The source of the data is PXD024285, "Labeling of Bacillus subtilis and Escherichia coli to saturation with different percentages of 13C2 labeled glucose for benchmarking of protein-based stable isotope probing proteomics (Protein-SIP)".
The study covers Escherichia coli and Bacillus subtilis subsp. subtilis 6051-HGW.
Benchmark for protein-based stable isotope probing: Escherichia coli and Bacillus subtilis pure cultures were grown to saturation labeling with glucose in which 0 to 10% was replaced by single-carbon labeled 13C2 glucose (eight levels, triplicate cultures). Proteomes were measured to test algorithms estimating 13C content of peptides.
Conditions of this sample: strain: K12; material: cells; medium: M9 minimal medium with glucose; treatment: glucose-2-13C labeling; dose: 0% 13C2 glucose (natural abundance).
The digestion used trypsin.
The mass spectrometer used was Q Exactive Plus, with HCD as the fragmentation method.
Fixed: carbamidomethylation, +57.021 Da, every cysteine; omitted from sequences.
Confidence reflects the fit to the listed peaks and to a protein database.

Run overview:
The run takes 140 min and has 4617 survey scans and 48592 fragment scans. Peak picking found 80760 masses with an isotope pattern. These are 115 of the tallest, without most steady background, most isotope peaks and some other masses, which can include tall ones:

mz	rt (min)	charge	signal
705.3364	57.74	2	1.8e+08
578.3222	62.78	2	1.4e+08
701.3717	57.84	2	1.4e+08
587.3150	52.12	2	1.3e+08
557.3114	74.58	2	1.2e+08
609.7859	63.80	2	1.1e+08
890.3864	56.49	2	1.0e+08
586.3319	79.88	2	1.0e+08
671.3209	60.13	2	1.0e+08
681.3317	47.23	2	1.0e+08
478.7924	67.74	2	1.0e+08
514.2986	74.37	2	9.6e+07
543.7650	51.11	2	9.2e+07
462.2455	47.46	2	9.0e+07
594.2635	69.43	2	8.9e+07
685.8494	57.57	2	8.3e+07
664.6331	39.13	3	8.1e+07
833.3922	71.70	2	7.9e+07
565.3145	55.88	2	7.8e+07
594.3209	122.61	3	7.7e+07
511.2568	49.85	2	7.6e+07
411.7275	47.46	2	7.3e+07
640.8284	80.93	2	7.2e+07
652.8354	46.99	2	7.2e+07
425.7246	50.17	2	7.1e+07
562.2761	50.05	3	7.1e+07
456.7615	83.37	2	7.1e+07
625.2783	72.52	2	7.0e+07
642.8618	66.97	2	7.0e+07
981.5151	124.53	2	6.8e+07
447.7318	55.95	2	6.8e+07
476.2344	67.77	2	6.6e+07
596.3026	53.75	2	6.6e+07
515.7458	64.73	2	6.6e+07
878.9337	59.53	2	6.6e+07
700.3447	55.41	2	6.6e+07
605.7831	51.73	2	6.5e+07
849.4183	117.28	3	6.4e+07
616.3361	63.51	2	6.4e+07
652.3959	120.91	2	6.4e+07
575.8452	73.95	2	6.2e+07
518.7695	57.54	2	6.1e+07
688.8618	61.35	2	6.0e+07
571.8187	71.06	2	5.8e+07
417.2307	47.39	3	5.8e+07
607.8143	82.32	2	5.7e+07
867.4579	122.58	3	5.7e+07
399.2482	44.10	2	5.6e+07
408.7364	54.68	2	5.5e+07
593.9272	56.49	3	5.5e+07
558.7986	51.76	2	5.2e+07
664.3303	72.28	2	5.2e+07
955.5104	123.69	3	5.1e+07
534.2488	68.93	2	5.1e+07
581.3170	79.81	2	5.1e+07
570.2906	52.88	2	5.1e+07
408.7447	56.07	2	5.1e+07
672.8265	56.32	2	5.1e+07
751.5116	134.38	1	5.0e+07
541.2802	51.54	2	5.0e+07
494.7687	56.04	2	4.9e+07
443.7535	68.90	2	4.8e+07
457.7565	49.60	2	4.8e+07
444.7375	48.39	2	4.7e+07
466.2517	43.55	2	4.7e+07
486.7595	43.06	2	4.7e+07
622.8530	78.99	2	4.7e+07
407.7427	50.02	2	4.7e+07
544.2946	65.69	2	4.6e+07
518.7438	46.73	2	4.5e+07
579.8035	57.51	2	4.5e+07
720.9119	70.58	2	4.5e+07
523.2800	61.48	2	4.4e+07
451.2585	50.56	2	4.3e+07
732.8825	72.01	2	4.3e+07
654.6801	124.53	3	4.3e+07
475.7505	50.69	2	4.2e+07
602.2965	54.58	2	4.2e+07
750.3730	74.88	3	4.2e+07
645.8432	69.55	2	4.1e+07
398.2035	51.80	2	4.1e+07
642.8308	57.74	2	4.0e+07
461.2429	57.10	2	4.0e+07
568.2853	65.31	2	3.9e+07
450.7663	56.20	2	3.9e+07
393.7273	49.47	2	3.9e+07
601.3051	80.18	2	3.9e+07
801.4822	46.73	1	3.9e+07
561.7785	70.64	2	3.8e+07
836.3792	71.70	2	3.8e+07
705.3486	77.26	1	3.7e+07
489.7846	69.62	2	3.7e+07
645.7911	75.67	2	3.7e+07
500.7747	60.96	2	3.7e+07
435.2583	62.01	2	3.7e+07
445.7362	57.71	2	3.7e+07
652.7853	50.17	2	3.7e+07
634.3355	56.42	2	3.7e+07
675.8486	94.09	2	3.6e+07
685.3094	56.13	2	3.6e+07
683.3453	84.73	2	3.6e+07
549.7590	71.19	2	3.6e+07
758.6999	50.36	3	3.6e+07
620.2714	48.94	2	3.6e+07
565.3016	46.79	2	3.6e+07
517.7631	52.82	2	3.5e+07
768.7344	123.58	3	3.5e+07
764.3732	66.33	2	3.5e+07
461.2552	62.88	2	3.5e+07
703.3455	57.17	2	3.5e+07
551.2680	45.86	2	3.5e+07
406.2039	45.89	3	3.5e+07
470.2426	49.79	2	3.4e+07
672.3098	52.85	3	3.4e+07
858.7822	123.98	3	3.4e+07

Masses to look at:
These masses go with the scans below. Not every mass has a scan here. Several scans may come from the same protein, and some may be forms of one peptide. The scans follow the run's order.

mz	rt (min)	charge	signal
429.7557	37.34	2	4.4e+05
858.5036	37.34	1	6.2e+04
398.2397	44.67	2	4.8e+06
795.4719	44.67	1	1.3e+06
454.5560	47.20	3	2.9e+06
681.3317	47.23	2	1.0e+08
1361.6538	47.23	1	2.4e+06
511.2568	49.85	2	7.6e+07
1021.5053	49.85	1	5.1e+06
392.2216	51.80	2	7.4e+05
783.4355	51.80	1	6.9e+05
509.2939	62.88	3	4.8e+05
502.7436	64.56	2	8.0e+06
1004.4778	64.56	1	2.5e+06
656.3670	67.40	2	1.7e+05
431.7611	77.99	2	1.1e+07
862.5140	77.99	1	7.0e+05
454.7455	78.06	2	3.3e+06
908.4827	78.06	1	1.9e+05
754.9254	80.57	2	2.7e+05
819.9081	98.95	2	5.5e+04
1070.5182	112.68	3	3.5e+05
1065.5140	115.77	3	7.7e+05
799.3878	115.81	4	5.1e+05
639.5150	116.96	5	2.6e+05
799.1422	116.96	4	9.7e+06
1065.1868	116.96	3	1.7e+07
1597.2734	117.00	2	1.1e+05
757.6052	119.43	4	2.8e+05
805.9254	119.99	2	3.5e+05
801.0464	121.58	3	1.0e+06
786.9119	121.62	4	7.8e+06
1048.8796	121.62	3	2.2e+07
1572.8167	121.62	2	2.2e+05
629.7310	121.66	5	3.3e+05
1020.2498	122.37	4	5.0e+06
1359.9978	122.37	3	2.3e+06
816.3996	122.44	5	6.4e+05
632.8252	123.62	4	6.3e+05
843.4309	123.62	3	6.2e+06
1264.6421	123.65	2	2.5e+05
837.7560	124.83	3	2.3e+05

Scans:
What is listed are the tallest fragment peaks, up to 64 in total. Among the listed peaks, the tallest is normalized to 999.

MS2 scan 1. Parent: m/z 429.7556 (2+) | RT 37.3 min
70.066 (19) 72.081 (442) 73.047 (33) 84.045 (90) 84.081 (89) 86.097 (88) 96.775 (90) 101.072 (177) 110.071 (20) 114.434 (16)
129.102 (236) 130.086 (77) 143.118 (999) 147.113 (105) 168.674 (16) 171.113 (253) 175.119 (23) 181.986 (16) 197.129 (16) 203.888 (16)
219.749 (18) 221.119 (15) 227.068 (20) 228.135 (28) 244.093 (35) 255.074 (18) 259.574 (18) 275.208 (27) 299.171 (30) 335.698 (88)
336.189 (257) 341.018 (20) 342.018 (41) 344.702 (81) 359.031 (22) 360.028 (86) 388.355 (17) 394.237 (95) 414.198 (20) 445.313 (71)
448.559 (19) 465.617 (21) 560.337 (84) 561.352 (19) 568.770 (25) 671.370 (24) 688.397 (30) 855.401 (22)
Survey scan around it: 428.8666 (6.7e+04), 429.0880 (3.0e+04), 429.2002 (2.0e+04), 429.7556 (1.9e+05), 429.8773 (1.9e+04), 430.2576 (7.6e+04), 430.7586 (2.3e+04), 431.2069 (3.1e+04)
What it could be:
#1 AVQDGLKK | 0.99
Source protein: Leu/Ile/Val-binding protein (livJ, P0AD98)
Assigned peaks:
  72.081 imm V
  84.045 imm Q-NH3
  84.081 imm K-NH3
  86.097 imm L/I
  101.072 imm Q
  129.102 y1-H2O
  130.086 y1-NH3
  143.118 a2
  147.113 y1
  171.113 b2
  228.135 VQ internal
  244.093 QD internal
  275.208 y2
  299.171 b3
  335.698 y6-H2O^2+
  336.189 y6-NH3^2+
  344.702 y6^2+
  394.237 y7^2+
  414.198 b4
  445.313 y4
  560.337 y5
  671.370 y6-NH3
  688.397 y6

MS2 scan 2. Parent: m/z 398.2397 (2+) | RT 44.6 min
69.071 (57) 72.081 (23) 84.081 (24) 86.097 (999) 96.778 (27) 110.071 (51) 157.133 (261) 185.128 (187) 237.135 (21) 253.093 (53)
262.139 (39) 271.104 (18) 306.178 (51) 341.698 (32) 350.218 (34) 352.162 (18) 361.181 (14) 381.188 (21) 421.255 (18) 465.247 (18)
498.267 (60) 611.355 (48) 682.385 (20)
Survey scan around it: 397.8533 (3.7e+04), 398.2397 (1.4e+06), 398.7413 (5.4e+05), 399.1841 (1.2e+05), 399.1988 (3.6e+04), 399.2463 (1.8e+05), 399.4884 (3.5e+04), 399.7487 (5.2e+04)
What it could be:
#1 IAIVHDK | 0.95
Source protein: Leu/Ile/Val-binding protein (livJ, P0AD98)
Assigned peaks:
  72.081 imm V
  84.081 imm K-NH3
  86.097 imm L/I
  110.071 imm H
  157.133 a2
  185.128 b2
  237.135 VH internal
  253.093 HD internal
  262.139 y2
  306.178 y5^2+
  341.698 y6^2+
  350.218 IVH internal
  352.162 VHD internal
  381.188 y3-H2O
  421.255 AIVH internal
  465.247 IVHD internal
  498.267 y4
  611.355 y5
  682.385 y6

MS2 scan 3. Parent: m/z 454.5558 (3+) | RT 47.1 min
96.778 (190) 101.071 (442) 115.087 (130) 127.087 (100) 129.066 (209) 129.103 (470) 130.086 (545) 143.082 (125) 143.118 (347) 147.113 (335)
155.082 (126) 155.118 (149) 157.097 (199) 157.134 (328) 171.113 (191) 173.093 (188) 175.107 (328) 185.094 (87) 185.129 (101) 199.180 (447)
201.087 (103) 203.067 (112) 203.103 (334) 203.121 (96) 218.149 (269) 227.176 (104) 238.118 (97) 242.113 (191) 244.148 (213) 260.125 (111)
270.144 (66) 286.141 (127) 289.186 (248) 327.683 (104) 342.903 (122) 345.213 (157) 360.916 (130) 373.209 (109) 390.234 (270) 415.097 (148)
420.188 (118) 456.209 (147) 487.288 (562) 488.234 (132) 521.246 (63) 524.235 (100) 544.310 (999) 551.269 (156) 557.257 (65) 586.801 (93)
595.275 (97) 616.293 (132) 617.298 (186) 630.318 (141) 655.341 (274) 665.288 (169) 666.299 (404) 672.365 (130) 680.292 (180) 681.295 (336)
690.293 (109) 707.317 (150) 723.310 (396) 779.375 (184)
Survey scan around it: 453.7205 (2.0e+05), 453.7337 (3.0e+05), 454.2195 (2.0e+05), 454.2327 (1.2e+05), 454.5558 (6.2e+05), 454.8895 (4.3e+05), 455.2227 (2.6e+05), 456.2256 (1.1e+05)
What it could be:
#1 TTGLDSDQGPTAAK | 0.99
Source protein: Leu/Ile/Val-binding protein (livJ, P0AD98)
Assigned peaks:
  101.071 imm Q
  115.087 AA-CO internal
  127.087 GP-CO internal
  129.103 y1-H2O
  130.086 y1-NH3
  143.082 AA internal
  143.118 GL-CO internal
  147.113 y1
  155.082 GP internal
  171.113 GL internal
  173.093 TA internal
  175.107 a2
  185.094 b2-H2O
  203.067 DS internal
  203.103 b2
  218.149 y2
  242.113 b3-H2O
  244.148 y5^2+
  260.125 b3
  270.144 PTA internal
  286.141 GLD internal
  289.186 y3
  327.683 y7-H2O^2+
  345.213 a4
  373.209 b4
  390.234 y4
  487.288 y5
  488.234 b5
  544.310 y6
  557.257 b6-H2O
  655.341 y7-NH3
  672.365 y7
  690.293 b7

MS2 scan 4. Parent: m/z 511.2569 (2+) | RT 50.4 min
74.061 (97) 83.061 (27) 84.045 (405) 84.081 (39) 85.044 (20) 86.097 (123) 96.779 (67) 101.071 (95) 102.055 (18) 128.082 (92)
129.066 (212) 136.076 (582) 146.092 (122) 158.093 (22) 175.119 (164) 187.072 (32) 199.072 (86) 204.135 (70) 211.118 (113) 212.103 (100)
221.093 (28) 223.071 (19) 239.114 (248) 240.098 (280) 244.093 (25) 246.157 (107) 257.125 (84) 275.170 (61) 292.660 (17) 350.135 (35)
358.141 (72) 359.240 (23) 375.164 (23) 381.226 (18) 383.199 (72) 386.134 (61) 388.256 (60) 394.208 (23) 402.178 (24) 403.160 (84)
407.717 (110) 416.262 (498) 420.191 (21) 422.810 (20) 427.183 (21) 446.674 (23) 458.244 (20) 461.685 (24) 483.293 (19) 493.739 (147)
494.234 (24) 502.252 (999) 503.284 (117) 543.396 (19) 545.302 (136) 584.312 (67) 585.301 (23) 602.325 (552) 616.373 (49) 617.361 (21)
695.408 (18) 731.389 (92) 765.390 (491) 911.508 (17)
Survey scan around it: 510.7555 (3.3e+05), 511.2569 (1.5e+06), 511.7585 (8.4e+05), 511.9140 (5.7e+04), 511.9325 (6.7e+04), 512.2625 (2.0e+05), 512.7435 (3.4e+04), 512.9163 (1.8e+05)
What it could be:
#1 QQYGEGLAR | 0.99
Source protein: Leu/Ile/Val-binding protein (livJ, P0AD98) (or a close relative)
Assigned peaks:
  84.045 imm E-H2O
  86.097 imm L/I
  101.071 a1
  102.055 imm E
  136.076 imm Y
  158.093 y1-NH3
  175.119 y1
  187.072 GE internal
  221.093 YG internal
  239.114 b2-H2O
  240.098 b2-NH3
  244.093 GEG internal
  246.157 y2
  257.125 b2
  292.660 y6-H2O^2+
  350.135 YGE internal
  359.240 y3
  383.199 y7^2+
  402.178 b3-H2O
  403.160 b3-NH3
  416.262 y4
  420.191 b3
  502.252 p-H2O^2+
  545.302 y5
  584.312 y6-H2O
  585.301 y6-NH3
  602.325 y6
  765.390 y7

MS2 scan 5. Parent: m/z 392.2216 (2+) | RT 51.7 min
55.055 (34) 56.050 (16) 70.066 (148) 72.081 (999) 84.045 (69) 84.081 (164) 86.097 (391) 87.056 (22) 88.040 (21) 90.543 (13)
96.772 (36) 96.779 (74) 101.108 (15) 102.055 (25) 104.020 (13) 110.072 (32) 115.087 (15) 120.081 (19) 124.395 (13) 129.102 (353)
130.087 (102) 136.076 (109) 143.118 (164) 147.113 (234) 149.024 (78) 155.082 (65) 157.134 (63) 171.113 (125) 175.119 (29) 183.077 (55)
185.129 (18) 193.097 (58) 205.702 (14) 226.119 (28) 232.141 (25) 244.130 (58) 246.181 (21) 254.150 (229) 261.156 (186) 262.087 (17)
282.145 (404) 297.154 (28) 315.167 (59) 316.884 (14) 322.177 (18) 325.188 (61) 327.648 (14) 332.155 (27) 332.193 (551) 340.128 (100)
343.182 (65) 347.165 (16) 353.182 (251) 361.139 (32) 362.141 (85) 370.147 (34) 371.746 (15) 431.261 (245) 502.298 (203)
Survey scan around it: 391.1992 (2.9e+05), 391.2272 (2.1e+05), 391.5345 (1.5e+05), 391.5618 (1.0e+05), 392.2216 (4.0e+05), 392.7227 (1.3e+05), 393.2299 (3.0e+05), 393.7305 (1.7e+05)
What it could be:
#1 [-17.0265]-QAVAVANK | 0.99
Source protein: Leu/Ile/Val-binding protein (livJ, P0AD98) (or a close relative)
Assigned peaks:
  72.081 imm V
  84.045 a1
  84.081 imm K-NH3
  87.056 imm N
  101.108 imm K
  129.102 y1-H2O
  130.087 y1-NH3
  143.118 AV-CO internal
  147.113 y1
  155.082 a2
  171.113 AV internal
  183.077 b2
  244.130 y2-NH3
  254.150 a3
  261.156 y2
  282.145 b3
  315.167 y3-NH3
  325.188 a4
  332.193 y3
  353.182 b4
  431.261 y4
  502.298 y5

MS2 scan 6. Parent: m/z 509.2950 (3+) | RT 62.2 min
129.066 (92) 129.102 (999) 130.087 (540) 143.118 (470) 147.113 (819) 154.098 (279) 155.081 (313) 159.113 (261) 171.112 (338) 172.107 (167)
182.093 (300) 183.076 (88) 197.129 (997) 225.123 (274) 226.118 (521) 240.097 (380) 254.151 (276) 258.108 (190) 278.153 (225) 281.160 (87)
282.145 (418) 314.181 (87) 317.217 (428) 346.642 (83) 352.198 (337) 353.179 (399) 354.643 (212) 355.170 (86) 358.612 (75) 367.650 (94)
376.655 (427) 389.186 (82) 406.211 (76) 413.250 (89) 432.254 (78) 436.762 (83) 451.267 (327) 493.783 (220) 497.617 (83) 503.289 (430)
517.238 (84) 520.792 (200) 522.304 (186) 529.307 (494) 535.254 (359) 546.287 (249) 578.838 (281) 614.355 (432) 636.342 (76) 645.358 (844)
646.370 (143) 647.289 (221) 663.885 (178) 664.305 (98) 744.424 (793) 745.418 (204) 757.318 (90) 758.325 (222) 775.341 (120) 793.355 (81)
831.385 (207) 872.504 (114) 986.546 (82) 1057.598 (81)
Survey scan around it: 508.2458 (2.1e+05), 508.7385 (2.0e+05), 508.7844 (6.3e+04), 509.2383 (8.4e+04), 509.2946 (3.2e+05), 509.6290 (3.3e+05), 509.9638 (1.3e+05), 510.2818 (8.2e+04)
What it could be:
#1 QAVAVANKVVNDGIK | 0.99
Source protein: Leu/Ile/Val-binding protein (livJ, P0AD98)
Assigned peaks:
  129.102 y1-H2O
  130.087 y1-NH3
  143.118 AV-CO internal
  147.113 y1
  159.113 y3^2+
  171.112 AV internal
  172.107 a2
  182.093 b2-H2O
  183.076 b2-NH3
  281.160 b3-H2O
  282.145 b3-NH3
  314.181 y6-H2O^2+
  317.217 y3
  352.198 b4-H2O
  353.179 b4-NH3
  413.250 VANK internal
  436.762 y8^2+
  451.267 b5-H2O
  493.783 y9^2+
  503.289 p-H2O^3+
  520.792 y10-NH3^2+
  522.304 b6-H2O
  529.307 y10^2+
  546.287 y5
  578.838 y11^2+
  614.355 y12^2+
  636.342 b7-H2O
  645.358 y6
  663.885 y13^2+
  744.424 y7
  1057.598 y10

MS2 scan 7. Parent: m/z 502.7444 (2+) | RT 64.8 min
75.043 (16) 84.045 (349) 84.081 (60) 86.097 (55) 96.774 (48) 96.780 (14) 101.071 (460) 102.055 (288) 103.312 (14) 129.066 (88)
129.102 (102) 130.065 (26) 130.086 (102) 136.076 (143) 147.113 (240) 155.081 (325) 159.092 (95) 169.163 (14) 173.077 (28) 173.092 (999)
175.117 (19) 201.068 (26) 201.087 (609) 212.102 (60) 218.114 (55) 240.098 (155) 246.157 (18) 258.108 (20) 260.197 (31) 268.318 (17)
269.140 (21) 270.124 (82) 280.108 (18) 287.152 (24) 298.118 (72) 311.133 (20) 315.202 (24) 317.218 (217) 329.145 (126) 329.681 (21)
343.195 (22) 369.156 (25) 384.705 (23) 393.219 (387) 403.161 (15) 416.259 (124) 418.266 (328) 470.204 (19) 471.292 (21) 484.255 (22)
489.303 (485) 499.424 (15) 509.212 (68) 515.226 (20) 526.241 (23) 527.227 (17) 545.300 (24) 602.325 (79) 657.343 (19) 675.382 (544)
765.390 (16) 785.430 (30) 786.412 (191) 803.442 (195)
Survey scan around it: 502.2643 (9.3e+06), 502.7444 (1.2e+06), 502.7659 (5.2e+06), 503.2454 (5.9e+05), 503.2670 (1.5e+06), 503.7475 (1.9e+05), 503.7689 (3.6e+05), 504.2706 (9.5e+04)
Relative to scan 4, the neutral mass is about 17.02 Da lighter. The peaks in common include scan 4's y1, y2, y4, y5, y6 and y7. Moved by the same mass: that scan's b2 to 240.098, b3 to 403.161.
What it could be:
#1 [-17.0265]-QQYGEGLAR | 0.90
Source protein: Leu/Ile/Val-binding protein (livJ, P0AD98) (or a close relative)
Assigned peaks:
  84.045 a1
  86.097 imm L/I
  101.071 imm Q
  102.055 imm E
  136.076 imm Y
  175.117 y1
  212.102 a2
  240.098 b2
  246.157 y2
  403.161 b3
  416.259 y4
  545.300 y5
  602.325 y6
  765.390 y7
Further peaks fit a co-eluting peptide: AEQWATGLK (2+), giving y1 147.113, b2 201.087, y2 260.197, y3 317.218, b3 329.145, y4 418.266, y5 489.303, b4 515.226, y6 675.382, y7 803.442

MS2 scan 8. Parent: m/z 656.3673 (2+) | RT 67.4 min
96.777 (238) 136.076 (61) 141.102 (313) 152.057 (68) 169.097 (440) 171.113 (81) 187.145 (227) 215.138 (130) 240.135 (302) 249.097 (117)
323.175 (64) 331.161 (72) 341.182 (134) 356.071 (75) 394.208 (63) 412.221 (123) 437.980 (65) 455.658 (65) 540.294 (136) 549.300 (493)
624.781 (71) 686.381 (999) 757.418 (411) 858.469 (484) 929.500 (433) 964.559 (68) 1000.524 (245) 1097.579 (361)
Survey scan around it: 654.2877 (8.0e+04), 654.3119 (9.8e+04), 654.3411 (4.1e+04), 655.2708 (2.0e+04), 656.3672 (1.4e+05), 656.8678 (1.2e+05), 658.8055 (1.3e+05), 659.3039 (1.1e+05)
What it could be:
#1 ITPAATAPELTAR | 0.99
Source protein: Leu/Ile/Val-binding protein (livJ, P0AD98)
Assigned peaks:
  141.102 PA-CO internal
  169.097 PA internal
  187.145 a2
  215.138 b2
  240.135 PAA internal
  341.182 TPAA internal
  412.221 PAATA internal
  540.294 y11-H2O^2+
  549.300 y11^2+
  686.381 y6
  757.418 y7
  858.469 y8
  929.500 y9

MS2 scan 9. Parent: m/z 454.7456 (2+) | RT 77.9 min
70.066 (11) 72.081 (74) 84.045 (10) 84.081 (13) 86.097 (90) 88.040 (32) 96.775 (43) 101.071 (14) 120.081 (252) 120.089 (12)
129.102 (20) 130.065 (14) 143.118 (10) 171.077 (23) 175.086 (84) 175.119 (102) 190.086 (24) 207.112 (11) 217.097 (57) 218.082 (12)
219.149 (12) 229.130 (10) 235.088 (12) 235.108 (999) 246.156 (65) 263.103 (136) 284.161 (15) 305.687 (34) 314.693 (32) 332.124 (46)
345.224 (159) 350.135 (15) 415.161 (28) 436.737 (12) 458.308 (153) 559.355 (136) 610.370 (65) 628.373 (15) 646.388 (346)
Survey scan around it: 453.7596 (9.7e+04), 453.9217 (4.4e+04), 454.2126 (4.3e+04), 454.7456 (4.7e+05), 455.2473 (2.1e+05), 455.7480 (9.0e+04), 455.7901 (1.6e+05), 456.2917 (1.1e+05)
What it could be:
#1 DFSTLVAR | 0.99
Source protein: Leu/Ile/Val-binding protein (livJ, P0AD98)
Assigned peaks:
  72.081 imm V
  86.097 imm L/I
  88.040 a1
  120.081 imm F
  175.119 y1
  229.130 y2-NH3
  235.108 a2
  246.156 y2
  263.103 b2
  314.693 y6-H2O^2+
  332.124 b3-H2O
  345.224 y3
  350.135 b3
  458.308 y4
  559.355 y5
  628.373 y6-H2O
  646.388 y6

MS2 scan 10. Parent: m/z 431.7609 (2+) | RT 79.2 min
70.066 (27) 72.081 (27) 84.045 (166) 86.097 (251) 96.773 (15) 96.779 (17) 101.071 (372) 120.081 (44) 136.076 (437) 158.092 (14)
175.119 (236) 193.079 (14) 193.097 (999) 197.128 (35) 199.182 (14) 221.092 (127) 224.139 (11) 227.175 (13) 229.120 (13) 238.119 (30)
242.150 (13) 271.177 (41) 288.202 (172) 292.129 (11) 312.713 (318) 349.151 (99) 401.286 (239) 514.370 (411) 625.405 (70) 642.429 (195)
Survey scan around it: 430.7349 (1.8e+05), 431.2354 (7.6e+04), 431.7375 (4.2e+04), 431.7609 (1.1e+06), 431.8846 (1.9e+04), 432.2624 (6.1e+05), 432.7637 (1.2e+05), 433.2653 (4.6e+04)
What it could be:
#1 GYQLILR | 0.99
Source protein: Leu/Ile/Val-binding protein (livJ, P0AD98)
Assigned peaks:
  84.045 imm Q-NH3
  86.097 imm L/I
  101.071 imm Q
  136.076 imm Y
  158.092 y1-NH3
  175.119 y1
  193.097 a2
  199.182 LI-CO internal
  221.092 b2
  227.175 LI internal
  242.150 QL internal
  271.177 y2-NH3
  288.202 y2
  292.129 YQ internal
  349.151 b3
  401.286 y3
  514.370 y4
  625.405 y5-NH3
  642.429 y5

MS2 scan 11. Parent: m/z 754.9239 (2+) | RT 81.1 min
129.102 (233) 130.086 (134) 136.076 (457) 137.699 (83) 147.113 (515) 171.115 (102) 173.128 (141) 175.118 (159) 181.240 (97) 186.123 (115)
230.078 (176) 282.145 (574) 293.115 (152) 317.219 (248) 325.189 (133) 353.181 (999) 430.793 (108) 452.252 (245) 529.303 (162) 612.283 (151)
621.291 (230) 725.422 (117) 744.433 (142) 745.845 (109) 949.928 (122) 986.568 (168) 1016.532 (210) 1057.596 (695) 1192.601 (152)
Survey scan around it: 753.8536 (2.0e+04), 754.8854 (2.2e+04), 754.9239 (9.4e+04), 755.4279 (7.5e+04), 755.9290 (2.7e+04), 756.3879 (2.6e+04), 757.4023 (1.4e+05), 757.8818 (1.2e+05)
Against scan 6, this peptide measures about 17.03 Da lighter. Recurring here: that scan's y1, y3, y7, y10 and y10^2+.
What it could be:
#1 [-17.0265]-QAVAVANKVVNDGIK | 0.99
Source protein: Leu/Ile/Val-binding protein (livJ, P0AD98)
Assigned peaks:
  129.102 y1-H2O
  130.086 y1-NH3
  147.113 y1
  171.115 AV internal
  230.078 ND internal
  282.145 b3
  317.219 y3
  325.189 a4
  353.181 b4
  452.252 b5
  529.303 y10^2+
  744.433 y7
  986.568 y9
  1057.596 y10

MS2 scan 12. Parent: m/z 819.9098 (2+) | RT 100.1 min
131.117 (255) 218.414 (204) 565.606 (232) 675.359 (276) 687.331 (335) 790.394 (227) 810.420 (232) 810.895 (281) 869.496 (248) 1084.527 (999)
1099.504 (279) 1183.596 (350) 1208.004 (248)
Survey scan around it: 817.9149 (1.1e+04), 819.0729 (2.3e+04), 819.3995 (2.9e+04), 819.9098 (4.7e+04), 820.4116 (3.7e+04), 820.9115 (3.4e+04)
What it could be:
#1 GNANVVFFDGITAGEK | 0.90
Source protein: Leu/Ile/Val-binding protein (livJ, P0AD98)
Assigned peaks:
  675.359 y7
  790.394 y8
  810.895 p-H2O^2+
  1084.527 y10
  1183.596 y11

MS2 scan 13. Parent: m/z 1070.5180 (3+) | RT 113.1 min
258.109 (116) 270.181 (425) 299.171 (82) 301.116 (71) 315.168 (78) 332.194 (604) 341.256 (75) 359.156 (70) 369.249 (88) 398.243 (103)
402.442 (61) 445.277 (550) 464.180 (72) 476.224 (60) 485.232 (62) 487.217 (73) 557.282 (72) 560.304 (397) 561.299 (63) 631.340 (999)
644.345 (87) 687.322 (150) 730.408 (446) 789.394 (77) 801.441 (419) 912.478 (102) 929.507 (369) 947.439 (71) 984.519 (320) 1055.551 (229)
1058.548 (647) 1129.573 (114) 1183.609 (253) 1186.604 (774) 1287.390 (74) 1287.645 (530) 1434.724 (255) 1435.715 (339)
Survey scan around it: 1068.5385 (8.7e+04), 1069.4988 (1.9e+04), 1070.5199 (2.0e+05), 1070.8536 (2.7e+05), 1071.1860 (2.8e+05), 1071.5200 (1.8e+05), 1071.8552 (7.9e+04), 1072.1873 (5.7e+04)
What it could be:
#1 VAVVGAM[+15.9949]SGPVAQYGDQEFTGAEQAVADINAK | 0.99
Source protein: Leu/Ile/Val-binding protein (livJ, P0AD98)
Assigned peaks:
  258.109 QE internal
  270.181 b3
  299.171 VAQ internal
  301.116 GDQ internal
  315.168 y3-NH3
  332.194 y3
  341.256 a4
  359.156 TGAE internal
  369.249 b4
  445.277 y4
  464.180 QYGD internal
  560.304 y5
  631.340 y6
  644.345 b7
  730.408 y7
  801.441 y8
  912.478 y9-NH3
  929.507 y9
  984.519 b11
  1055.551 b12
  1058.548 y10
  1129.573 y11
  1183.609 b13
  1186.604 y12
  1287.645 y13
  1434.724 y14
  1435.715 y14 isotope

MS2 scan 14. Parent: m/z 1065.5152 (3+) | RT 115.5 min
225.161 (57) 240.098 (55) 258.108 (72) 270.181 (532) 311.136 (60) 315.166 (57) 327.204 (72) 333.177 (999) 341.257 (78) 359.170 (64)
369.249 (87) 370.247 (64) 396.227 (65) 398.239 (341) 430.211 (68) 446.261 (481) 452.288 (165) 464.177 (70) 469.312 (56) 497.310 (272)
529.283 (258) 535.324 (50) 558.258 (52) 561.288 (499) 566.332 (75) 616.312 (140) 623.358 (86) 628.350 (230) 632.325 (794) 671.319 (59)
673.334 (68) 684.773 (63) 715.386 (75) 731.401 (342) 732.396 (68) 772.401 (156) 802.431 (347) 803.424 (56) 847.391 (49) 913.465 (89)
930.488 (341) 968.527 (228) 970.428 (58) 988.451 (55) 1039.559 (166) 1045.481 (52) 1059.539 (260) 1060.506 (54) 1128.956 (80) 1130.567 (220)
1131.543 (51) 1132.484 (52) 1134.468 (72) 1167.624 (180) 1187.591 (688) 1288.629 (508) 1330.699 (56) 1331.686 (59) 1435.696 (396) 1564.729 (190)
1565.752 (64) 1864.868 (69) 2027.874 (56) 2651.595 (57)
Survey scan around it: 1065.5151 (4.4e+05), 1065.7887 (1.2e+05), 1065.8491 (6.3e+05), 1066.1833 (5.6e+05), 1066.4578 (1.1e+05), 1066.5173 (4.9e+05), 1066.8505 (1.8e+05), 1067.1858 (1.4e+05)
What it could be:
#1 VAVVGAMSGPVAQYGDQEFTGAEQAVADIN[+0.9840]AK | 0.95
Source protein: Leu/Ile/Val-binding protein (livJ, P0AD98)
Assigned peaks:
  240.098 QE-H2O internal
  258.108 QE internal
  270.181 b3
  315.166 y3-H2O
  327.204 AVVG internal
  333.177 y3
  341.257 a4
  369.249 b4
  396.227 PVAQ internal
  446.261 y4
  464.177 QYGD internal
  469.312 a6
  497.310 b6
  561.288 y5
  616.312 PVAQYG internal
  628.350 b7
  632.325 y6
  715.386 b8
  731.401 y7
  772.401 b9
  802.431 y8
  913.465 y9-NH3
  930.488 y9
  968.527 b11
  1039.559 b12
  1059.539 y10
  1130.567 y11
  1167.624 b13
  1187.591 y12
  1288.629 y13
  1330.699 b14
  1435.696 y14
  1864.868 y18

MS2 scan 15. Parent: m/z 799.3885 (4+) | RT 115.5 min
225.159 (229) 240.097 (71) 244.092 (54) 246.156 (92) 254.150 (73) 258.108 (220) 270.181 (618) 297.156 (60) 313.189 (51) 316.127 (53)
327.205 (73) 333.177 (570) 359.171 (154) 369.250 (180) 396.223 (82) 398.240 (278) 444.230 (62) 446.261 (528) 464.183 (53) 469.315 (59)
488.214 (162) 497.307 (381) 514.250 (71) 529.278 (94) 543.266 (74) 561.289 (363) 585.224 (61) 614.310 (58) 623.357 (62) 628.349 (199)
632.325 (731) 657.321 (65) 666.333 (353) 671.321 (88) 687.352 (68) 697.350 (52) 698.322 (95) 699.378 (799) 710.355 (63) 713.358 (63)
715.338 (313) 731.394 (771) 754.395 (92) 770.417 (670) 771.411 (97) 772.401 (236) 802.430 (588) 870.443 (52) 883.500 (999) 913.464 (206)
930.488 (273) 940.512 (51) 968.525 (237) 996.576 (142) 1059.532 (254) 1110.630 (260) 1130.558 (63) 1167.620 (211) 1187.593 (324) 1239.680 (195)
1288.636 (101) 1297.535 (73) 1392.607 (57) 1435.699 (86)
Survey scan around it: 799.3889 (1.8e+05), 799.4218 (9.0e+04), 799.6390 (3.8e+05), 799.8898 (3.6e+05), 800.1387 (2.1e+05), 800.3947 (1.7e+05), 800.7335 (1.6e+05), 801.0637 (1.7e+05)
The same neutral mass as scan 14, in a different charge state and at about the same time. The peaks in common include scan 14's y6, y7, y8, y9, y10, y12, y13 and y14.
What it could be:
#1 VAVVGAMSGPVAQYGDQEFTGAEQAVADIN[+0.9840]AK | 0.95
Source protein: Leu/Ile/Val-binding protein (livJ, P0AD98)
Assigned peaks:
  240.097 QE-H2O internal
  244.092 DQ internal
  254.150 GPV internal
  258.108 QE internal
  270.181 b3
  327.205 AVVG internal
  333.177 y3
  369.250 b4
  396.223 PVAQ internal
  446.261 y4
  469.315 a6
  497.307 b6
  561.289 y5
  614.310 y6-H2O
  628.349 b7
  632.325 y6
  731.394 y7
  754.395 b9-H2O
  772.401 b9
  802.430 y8
  913.464 y9-NH3
  930.488 y9
  968.525 b11
  1059.532 y10
  1167.620 b13
  1187.593 y12
  1288.636 y13
  1435.699 y14

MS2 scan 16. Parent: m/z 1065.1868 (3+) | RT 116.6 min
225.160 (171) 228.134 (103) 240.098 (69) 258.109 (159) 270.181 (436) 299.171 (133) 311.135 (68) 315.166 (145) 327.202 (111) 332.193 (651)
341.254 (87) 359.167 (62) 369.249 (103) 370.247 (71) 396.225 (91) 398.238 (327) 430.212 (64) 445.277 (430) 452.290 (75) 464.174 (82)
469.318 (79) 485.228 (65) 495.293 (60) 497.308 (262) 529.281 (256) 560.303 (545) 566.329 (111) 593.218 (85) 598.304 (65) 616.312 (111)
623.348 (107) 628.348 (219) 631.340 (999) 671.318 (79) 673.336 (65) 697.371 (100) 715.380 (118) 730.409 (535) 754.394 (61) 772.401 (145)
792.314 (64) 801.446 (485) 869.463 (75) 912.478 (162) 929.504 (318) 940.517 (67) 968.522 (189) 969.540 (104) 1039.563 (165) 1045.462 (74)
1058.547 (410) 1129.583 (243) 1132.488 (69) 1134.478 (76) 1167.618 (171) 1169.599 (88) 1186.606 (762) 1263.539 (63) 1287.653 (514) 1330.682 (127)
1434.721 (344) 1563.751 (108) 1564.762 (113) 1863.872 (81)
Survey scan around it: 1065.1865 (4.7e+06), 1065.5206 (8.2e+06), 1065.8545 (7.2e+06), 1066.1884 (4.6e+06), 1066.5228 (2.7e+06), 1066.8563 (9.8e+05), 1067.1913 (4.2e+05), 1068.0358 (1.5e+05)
Compared with scan 14, the neutral mass is about 0.99 Da lighter. Recurring here: scan 14's b6, b7, b8, b9, b11, b12, b13 and b14. Moved by the same mass: that scan's y3 to 332.193, y4 to 445.277, y5 to 560.303, y6 to 631.340, y7 to 730.409.
What it could be:
#1 VAVVGAMSGPVAQYGDQEFTGAEQAVADINAK | 0.99
Source protein: Leu/Ile/Val-binding protein (livJ, P0AD98)
Assigned peaks:
  228.134 IN internal
  240.098 QE-H2O internal
  258.109 QE internal
  270.181 b3
  299.171 VAQ internal
  315.166 y3-NH3
  327.202 AVVG internal
  332.193 y3
  341.254 a4
  369.249 b4
  396.225 PVAQ internal
  445.277 y4
  464.174 QYGD internal
  497.308 b6
  560.303 y5
  616.312 PVAQYG internal
  628.348 b7
  631.340 y6
  697.371 b8-H2O
  715.380 b8
  730.409 y7
  754.394 b9-H2O
  772.401 b9
  801.446 y8
  912.478 y9-NH3
  929.504 y9
  968.522 b11
  1039.563 b12
  1058.547 y10
  1129.583 y11
  1167.618 b13
  1186.606 y12
  1287.653 y13
  1330.682 b14
  1434.721 y14
  1563.751 y15
  1564.762 y15 isotope
  1863.872 y18

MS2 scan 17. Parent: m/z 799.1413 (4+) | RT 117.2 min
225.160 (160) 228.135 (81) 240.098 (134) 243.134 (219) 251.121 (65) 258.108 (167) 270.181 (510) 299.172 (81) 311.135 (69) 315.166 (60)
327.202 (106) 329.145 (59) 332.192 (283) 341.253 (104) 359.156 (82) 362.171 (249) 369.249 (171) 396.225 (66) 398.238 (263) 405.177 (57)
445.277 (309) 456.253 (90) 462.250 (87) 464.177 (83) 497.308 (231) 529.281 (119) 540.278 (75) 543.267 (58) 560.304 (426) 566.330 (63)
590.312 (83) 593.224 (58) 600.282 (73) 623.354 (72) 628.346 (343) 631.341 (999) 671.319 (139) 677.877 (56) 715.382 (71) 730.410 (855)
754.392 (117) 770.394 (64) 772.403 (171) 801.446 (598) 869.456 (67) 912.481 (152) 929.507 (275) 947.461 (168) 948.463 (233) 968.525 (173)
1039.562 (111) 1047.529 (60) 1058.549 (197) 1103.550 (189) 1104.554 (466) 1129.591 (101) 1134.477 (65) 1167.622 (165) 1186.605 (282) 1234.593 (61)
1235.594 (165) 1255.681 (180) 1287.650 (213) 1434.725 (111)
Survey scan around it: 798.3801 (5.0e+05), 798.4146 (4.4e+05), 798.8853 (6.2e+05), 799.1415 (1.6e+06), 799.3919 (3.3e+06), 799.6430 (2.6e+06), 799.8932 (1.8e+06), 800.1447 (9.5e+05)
Same neutral mass as scan 16, at another charge. Recurring here: scan 16's y7, y8, y9, y10, y11, y12, y13 and y14.
What it could be:
#1 VAVVGAMSGPVAQYGDQEFTGAEQAVADINAK | 0.99
Source protein: Leu/Ile/Val-binding protein (livJ, P0AD98)
Assigned peaks:
  228.135 IN internal
  240.098 QE-H2O internal
  258.108 QE internal
  270.181 b3
  299.172 VAQ internal
  311.135 AEQ-H2O internal
  315.166 y3-NH3
  327.202 AVVG internal
  329.145 AEQ internal
  332.192 y3
  341.253 a4
  359.156 TGAE internal
  369.249 b4
  396.225 PVAQ internal
  405.177 QEF internal
  445.277 y4
  456.253 y9-H2O^2+
  464.177 QYGD internal
  497.308 b6
  560.304 y5
  628.346 b7
  631.341 y6
  715.382 b8
  730.410 y7
  754.392 b9-H2O
  772.403 b9
  801.446 y8
  869.456 b10
  912.481 y9-NH3
  929.507 y9
  968.525 b11
  1039.562 b12
  1058.549 y10
  1129.591 y11
  1167.622 b13
  1186.605 y12
  1287.650 y13
  1434.725 y14
Further peaks fit a co-eluting peptide: DVFMGVDELQVGMR (2+), giving b3 362.171, y4 462.250, y5 590.312, y8 947.461, y10 1103.550, y11 1234.593

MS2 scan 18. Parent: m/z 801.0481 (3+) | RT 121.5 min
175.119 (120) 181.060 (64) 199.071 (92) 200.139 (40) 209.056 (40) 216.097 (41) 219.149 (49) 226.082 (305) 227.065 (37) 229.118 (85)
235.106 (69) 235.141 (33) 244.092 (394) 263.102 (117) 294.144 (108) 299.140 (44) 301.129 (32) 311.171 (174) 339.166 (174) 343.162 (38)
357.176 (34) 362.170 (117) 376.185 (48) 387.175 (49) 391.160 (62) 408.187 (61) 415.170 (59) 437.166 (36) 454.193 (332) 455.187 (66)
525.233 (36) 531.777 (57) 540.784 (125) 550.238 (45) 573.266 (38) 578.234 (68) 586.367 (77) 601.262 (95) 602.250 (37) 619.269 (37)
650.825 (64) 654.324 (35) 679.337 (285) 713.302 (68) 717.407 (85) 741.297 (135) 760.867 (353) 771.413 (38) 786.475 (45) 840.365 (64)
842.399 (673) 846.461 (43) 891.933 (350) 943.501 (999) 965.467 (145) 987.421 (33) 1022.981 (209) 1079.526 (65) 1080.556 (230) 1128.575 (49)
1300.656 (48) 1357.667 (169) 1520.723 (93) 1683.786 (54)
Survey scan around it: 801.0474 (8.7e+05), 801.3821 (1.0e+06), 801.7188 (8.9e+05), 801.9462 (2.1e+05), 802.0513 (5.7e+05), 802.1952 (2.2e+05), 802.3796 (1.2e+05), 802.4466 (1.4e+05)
What it could be:
#1 ENIDFVYYGGYHPEMGQILR | 0.99
Source protein: Leu/Ile/Val-binding protein (livJ, P0AD98)
Assigned peaks:
  175.119 y1
  216.097 a2
  226.082 b2-H2O
  227.065 b2-NH3
  229.118 ID internal
  235.106 DF-CO internal
  244.092 b2
  263.102 DF internal
  301.129 YH internal
  339.166 b3-H2O
  343.162 NID internal
  357.176 b3
  362.170 DFV internal
  376.185 IDF internal
  415.170 GGYH internal
  454.193 b4-H2O
  525.233 DFVY internal
  531.777 y9-H2O^2+
  540.784 y9^2+
  573.266 FVYY internal
  586.367 y5
  601.262 b5-H2O
  602.250 b5-NH3
  619.269 b5
  650.825 y11^2+
  679.337 y12^2+
  717.407 y6
  760.867 y13^2+
  842.399 y14^2+
  891.933 y15^2+
  943.501 y8
  965.467 y16^2+
  1022.981 y17^2+
  1079.526 y18^2+
  1080.556 y9
  1357.667 y12
  1520.723 y13
  1683.786 y14

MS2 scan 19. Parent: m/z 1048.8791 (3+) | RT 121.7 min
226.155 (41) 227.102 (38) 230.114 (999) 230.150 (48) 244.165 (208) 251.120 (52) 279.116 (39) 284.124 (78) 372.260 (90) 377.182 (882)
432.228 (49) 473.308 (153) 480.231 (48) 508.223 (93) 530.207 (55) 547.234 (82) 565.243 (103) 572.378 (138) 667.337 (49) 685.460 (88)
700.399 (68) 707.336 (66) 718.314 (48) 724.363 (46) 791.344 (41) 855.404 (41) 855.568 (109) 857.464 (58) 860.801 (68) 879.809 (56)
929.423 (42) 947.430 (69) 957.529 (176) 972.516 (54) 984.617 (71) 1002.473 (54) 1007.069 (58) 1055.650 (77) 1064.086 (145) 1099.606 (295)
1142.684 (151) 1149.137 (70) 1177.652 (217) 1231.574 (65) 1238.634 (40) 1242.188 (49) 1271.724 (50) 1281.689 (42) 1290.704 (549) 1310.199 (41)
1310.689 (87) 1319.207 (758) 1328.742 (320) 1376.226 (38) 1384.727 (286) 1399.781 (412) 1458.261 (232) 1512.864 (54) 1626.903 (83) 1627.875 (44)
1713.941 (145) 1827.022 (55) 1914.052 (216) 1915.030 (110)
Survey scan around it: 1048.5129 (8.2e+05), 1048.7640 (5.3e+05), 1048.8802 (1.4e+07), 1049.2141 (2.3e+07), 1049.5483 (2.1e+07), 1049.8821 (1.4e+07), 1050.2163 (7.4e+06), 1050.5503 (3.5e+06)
What it could be:
#1 TQFMGPEGVANVSLSNIAGESAEGLLVTKPK | 0.99
Source protein: Leu/Ile/Val-binding protein (livJ, P0AD98)
Assigned peaks:
  226.155 y2-H2O
  227.102 PE internal
  230.114 b2
  230.150 TK internal
  244.165 y2
  251.120 FM-CO internal
  279.116 FM internal
  284.124 GPE internal
  372.260 y3
  377.182 b3
  473.308 y4
  480.231 a4
  508.223 b4
  547.234 b5-H2O
  565.243 b5
  572.378 y5
  685.460 y6
  700.399 y14^2+
  791.344 b7
  855.568 y8
  857.464 y17^2+
  929.423 b9-H2O
  947.430 b9
  957.529 y19^2+
  972.516 y29^3+
  984.617 y9
  1007.069 y20^2+
  1055.650 y10
  1064.086 y21^2+
  1099.606 y22^2+
  1142.684 y11
  1149.137 y23^2+
  1177.652 y24^2+
  1231.574 b12
  1271.724 y12
  1281.689 y26-H2O^2+
  1290.704 y26^2+
  1310.199 y27-H2O^2+
  1310.689 y27-NH3^2+
  1319.207 y27^2+
  1328.742 y13
  1376.226 y28-NH3^2+
  1384.727 y28^2+
  1399.781 y14
  1458.261 y29^2+
  1512.864 y15
  1626.903 y16
  1713.941 y17
  1827.022 y18
  1914.052 y19

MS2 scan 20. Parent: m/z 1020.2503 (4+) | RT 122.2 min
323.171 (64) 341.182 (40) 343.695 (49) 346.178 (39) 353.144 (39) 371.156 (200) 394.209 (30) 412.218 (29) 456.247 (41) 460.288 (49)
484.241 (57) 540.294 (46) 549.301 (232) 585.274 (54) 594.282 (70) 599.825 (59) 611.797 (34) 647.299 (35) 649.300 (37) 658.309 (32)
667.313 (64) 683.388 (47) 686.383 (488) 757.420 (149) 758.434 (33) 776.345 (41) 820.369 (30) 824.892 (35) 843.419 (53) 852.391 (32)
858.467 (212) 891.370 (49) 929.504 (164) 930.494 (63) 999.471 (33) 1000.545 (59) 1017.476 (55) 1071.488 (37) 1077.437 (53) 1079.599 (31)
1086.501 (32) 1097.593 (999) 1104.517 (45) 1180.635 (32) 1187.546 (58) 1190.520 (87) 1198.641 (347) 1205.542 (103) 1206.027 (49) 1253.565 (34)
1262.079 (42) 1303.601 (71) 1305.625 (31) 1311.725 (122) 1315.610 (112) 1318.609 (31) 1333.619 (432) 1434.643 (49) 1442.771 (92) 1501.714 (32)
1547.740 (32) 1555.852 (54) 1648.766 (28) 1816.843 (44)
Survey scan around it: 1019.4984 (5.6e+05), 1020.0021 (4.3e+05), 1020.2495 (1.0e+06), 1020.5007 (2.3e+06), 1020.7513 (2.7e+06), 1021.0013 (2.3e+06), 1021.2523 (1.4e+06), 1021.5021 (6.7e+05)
Relative to scan 8, the neutral mass is about 2766.25 Da heavier. The peaks in common include scan 8's y6, y7, y8, y9 and y11^2+.
What it could be:
#1 YVIGHLCSSSTQPASDIYEDEGILMITPAATAPELTAR | 0.99
Source protein: Leu/Ile/Val-binding protein (livJ, P0AD98)
Assigned peaks:
  341.182 TPAA internal
  343.695 y6^2+
  346.178 MIT internal
  371.156 PASD internal
  412.218 PAATA internal
  456.247 y9-H2O^2+
  460.288 y4
  484.241 PASDI internal
  540.294 y11-H2O^2+
  549.301 y11^2+
  594.282 b11-H2O^2+
  599.825 y12^2+
  647.299 PASDIY internal
  658.309 b12-H2O^2+
  667.313 b12^2+
  683.388 b6
  686.383 y6
  757.420 y7
  843.419 b7
  852.391 b16^2+
  858.467 y8
  929.504 y9
  999.471 b9-H2O
  1000.545 y10
  1017.476 b9
  1086.501 b10-H2O
  1097.593 y11
  1104.517 b10
  1180.635 y12-H2O
  1187.546 b11-H2O
  1198.641 y12
  1253.565 b23-NH3^2+
  1262.079 b23^2+
  1305.625 a12
  1311.725 y13
  1315.610 b12-H2O
  1318.609 b24^2+
  1333.619 b12
  1442.771 y14
  1501.714 b14
  1555.852 y15
  1816.843 b17

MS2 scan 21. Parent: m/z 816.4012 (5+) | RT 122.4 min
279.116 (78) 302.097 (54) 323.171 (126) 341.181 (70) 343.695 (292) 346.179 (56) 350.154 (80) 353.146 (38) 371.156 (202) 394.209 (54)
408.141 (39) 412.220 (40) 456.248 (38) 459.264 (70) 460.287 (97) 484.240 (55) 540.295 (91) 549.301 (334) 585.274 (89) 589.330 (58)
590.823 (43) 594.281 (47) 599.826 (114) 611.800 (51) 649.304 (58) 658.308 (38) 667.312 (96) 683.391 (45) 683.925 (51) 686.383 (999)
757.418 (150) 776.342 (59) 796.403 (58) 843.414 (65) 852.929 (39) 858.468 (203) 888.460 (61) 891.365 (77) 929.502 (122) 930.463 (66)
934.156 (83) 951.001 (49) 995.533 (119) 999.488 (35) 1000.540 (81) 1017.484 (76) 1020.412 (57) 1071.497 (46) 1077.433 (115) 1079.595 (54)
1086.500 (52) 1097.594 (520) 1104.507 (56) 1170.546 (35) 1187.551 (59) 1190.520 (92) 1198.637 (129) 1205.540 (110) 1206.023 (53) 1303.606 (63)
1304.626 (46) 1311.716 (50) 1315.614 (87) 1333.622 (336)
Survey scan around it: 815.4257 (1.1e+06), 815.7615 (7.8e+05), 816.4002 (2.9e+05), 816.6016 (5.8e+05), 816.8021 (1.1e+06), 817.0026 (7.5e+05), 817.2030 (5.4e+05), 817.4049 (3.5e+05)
The same neutral mass as scan 20, in a different charge state and at about the same time. Shared peaks include that scan's y8, y9, y10, y11, y11^2+, y12, y12^2+ and y13.
What it could be:
#1 YVIGHLCSSSTQPASDIYEDEGILMITPAATAPELTAR | 0.90
Source protein: Leu/Ile/Val-binding protein (livJ, P0AD98)
Assigned peaks:
  302.097 DEG internal
  341.181 TPAA internal
  343.695 y6^2+
  346.179 MIT internal
  371.156 PASD internal
  408.141 YED internal
  412.220 PAATA internal
  456.248 y9-H2O^2+
  459.264 LMIT internal
  460.287 y4
  484.240 PASDI internal
  540.295 y11-H2O^2+
  549.301 y11^2+
  589.330 y5
  590.823 y12-H2O^2+
  594.281 b11-H2O^2+
  599.826 y12^2+
  658.308 b12-H2O^2+
  667.312 b12^2+
  683.391 b6
  686.383 y6
  757.418 y7
  843.414 b7
  858.468 y8
  929.502 y9
  930.463 b8
  1000.540 y10
  1017.484 b9
  1079.595 y11-H2O
  1086.500 b10-H2O
  1097.594 y11
  1104.507 b10
  1187.551 b11-H2O
  1198.637 y12
  1311.716 y13
  1315.614 b12-H2O
  1333.622 b12

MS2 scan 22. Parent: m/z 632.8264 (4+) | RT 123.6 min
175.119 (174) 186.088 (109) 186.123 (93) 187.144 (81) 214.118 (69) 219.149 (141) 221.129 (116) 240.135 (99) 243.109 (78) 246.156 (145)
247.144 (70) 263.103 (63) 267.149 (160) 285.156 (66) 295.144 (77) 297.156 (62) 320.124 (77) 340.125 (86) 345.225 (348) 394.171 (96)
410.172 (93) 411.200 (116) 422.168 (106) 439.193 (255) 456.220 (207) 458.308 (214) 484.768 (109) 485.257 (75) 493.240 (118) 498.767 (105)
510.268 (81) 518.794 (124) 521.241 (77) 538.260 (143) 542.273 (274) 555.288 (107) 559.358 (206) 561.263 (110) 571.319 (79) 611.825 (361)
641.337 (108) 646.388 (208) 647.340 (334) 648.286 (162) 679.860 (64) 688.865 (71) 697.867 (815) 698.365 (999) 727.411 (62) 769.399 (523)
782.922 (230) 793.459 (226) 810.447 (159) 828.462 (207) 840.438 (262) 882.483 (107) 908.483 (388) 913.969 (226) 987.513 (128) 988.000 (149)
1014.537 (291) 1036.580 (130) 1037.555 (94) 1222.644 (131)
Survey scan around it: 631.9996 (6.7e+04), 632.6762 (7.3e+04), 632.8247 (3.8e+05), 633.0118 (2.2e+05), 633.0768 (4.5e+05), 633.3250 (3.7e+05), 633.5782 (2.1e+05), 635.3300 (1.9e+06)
Compared with scan 9, the neutral mass is about 1619.80 Da heavier. Recurring here: scan 9's y1, y2, y3, y4, y5 and y6.
What it could be:
#1 GNANVVFFDGITAGEKDFSTLVAR | 0.99
Source protein: Leu/Ile/Val-binding protein (livJ, P0AD98)
Assigned peaks:
  175.119 y1
  186.088 NA internal
  186.123 NV-CO internal
  214.118 NV internal
  219.149 VF-CO internal
  243.109 b3
  246.156 y2
  247.144 VF internal
  263.103 FD internal
  267.149 FF-CO internal
  285.156 ANV internal
  295.144 FF internal
  320.124 FDG internal
  340.125 b4-NH3
  345.225 y3
  410.172 FFD internal
  439.193 b5-NH3
  456.220 b5
  458.308 y4
  518.794 y9^2+
  538.260 b6-NH3
  555.288 b6
  559.358 y5
  611.825 y11^2+
  646.388 y6
  647.340 y12^2+
  688.865 y13-H2O^2+
  697.867 y13^2+
  698.365 y13^2+ isotope
  782.922 y15^2+
  793.459 y7
  840.438 y16^2+
  908.483 y8
  913.969 y17^2+
  1036.580 y9
  1222.644 y11

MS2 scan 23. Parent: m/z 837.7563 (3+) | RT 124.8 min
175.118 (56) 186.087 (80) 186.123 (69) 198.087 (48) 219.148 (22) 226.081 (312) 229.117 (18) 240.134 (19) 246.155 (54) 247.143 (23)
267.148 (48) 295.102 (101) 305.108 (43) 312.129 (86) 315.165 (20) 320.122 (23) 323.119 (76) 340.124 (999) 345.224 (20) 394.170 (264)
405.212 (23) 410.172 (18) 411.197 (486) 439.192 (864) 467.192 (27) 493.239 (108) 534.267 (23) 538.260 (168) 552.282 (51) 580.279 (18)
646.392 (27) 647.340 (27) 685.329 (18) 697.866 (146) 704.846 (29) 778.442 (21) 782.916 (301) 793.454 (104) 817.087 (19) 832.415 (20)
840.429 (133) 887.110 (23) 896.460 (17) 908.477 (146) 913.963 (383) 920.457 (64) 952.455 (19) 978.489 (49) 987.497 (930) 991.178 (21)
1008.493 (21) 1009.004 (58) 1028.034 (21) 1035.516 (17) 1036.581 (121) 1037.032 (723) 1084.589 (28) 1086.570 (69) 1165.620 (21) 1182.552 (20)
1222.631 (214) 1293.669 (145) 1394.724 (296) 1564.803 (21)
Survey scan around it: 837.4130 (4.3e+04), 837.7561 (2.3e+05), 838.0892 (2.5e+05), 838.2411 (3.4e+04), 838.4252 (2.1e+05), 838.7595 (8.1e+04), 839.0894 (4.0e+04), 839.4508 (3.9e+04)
Relative to scan 22, the neutral mass is about 17.03 Da lighter. The peaks in common include scan 22's y8, y9, y11, y12^2+, y13^2+, y15^2+, y16^2+ and y17^2+. Moved by the same mass: that scan's b3 to 226.081, b5 to 439.192, b6 to 538.260.
What it could be:
#1 GN[-17.0265]ANVVFFDGITAGEKDFSTLVAR | 0.65
#2 none of these | 0.35
Source protein: Leu/Ile/Val-binding protein (livJ, P0AD98), if the peptide is right
Assigned peaks:
  175.118 y1
  186.087 AN internal
  198.087 a3
  219.148 VF-CO internal
  226.081 b3
  246.155 y2
  247.143 VF internal
  312.129 a4
  315.165 GEK internal
  320.122 FDG internal
  340.124 b4
  345.224 y3
  410.172 FFD internal
  411.197 a5
  439.192 b5
  467.192 FFDG internal
  538.260 b6
  646.392 y6
  647.340 y12^2+
  685.329 b7
  697.866 y13^2+
  782.916 y15^2+
  793.454 y7
  840.429 y16^2+
  908.477 y8
  913.963 y17^2+
  978.489 y18-H2O^2+
  987.497 y18^2+
  1028.034 y19-H2O^2+
  1036.581 y9
  1037.032 y19^2+
  1086.570 y20^2+
  1165.620 y10
  1222.631 y11
  1293.669 y12
  1394.724 y13

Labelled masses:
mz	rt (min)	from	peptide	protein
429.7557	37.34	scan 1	AVQDGLKK	livJ
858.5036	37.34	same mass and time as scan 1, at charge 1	AVQDGLKK	livJ
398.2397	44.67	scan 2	IAIVHDK	livJ
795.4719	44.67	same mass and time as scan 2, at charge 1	IAIVHDK	livJ
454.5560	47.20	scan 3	TTGLDSDQGPTAAK	livJ
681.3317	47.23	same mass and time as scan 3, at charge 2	TTGLDSDQGPTAAK	livJ
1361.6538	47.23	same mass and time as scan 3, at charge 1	TTGLDSDQGPTAAK	livJ
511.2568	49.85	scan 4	QQYGEGLAR	livJ (or a close relative)
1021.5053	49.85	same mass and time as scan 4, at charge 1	QQYGEGLAR	livJ (or a close relative)
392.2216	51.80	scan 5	[-17.0265]-QAVAVANK	livJ (or a close relative)
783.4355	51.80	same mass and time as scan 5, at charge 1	[-17.0265]-QAVAVANK	livJ (or a close relative)
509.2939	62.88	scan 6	QAVAVANKVVNDGIK	livJ
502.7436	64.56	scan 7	[-17.0265]-QQYGEGLAR	livJ (or a close relative)
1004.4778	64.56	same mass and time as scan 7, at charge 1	[-17.0265]-QQYGEGLAR	livJ (or a close relative)
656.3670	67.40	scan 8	ITPAATAPELTAR	livJ
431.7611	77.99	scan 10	GYQLILR	livJ
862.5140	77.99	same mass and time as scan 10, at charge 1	GYQLILR	livJ
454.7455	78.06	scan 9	DFSTLVAR	livJ
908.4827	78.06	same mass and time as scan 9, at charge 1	DFSTLVAR	livJ
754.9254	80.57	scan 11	[-17.0265]-QAVAVANKVVNDGIK	livJ
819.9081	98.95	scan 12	GNANVVFFDGITAGEK	livJ
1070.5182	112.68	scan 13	VAVVGAM[+15.9949]SGPVAQYGDQEFTGAEQAVADINAK	livJ
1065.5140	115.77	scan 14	VAVVGAMSGPVAQYGDQEFTGAEQAVADIN[+0.9840]AK	livJ
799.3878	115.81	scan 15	VAVVGAMSGPVAQYGDQEFTGAEQAVADIN[+0.9840]AK	livJ
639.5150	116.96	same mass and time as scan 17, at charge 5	VAVVGAMSGPVAQYGDQEFTGAEQAVADINAK	livJ
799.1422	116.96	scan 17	VAVVGAMSGPVAQYGDQEFTGAEQAVADINAK	livJ
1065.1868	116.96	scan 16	VAVVGAMSGPVAQYGDQEFTGAEQAVADINAK	livJ
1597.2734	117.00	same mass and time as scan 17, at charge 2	VAVVGAMSGPVAQYGDQEFTGAEQAVADINAK	livJ
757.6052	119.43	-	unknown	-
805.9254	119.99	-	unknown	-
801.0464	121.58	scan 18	ENIDFVYYGGYHPEMGQILR	livJ
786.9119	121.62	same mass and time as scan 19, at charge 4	TQFMGPEGVANVSLSNIAGESAEGLLVTKPK	livJ
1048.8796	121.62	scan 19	TQFMGPEGVANVSLSNIAGESAEGLLVTKPK	livJ
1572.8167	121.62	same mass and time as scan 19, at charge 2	TQFMGPEGVANVSLSNIAGESAEGLLVTKPK	livJ
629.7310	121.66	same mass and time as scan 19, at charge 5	TQFMGPEGVANVSLSNIAGESAEGLLVTKPK	livJ
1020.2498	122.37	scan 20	YVIGHLCSSSTQPASDIYEDEGILMITPAATAPELTAR	livJ
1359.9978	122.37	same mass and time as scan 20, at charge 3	YVIGHLCSSSTQPASDIYEDEGILMITPAATAPELTAR	livJ
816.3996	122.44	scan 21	YVIGHLCSSSTQPASDIYEDEGILMITPAATAPELTAR	livJ
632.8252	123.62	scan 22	GNANVVFFDGITAGEKDFSTLVAR	livJ
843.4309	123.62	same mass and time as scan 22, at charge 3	GNANVVFFDGITAGEKDFSTLVAR	livJ
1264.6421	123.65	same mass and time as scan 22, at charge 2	GNANVVFFDGITAGEKDFSTLVAR	livJ
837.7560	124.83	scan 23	GN[-17.0265]ANVVFFDGITAGEKDFSTLVAR (uncertain)	livJ, if the peptide is right

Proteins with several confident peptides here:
- Scans 1, 2, 3, 4, 5, 6, 7, 8, 9, 10, 11, 12, 13, 14, 15, 16, 17, 18, 19, 20, 21 and 22: 15 peptides of Leu/Ile/Val-binding protein (livJ, P0AD98). These scans cover residues 28-59, 80-153, 164-211, 215-234 and 243-273 of its 367 residues. 2 of the peptides could also come from a close relative. Scan 23 may belong here too.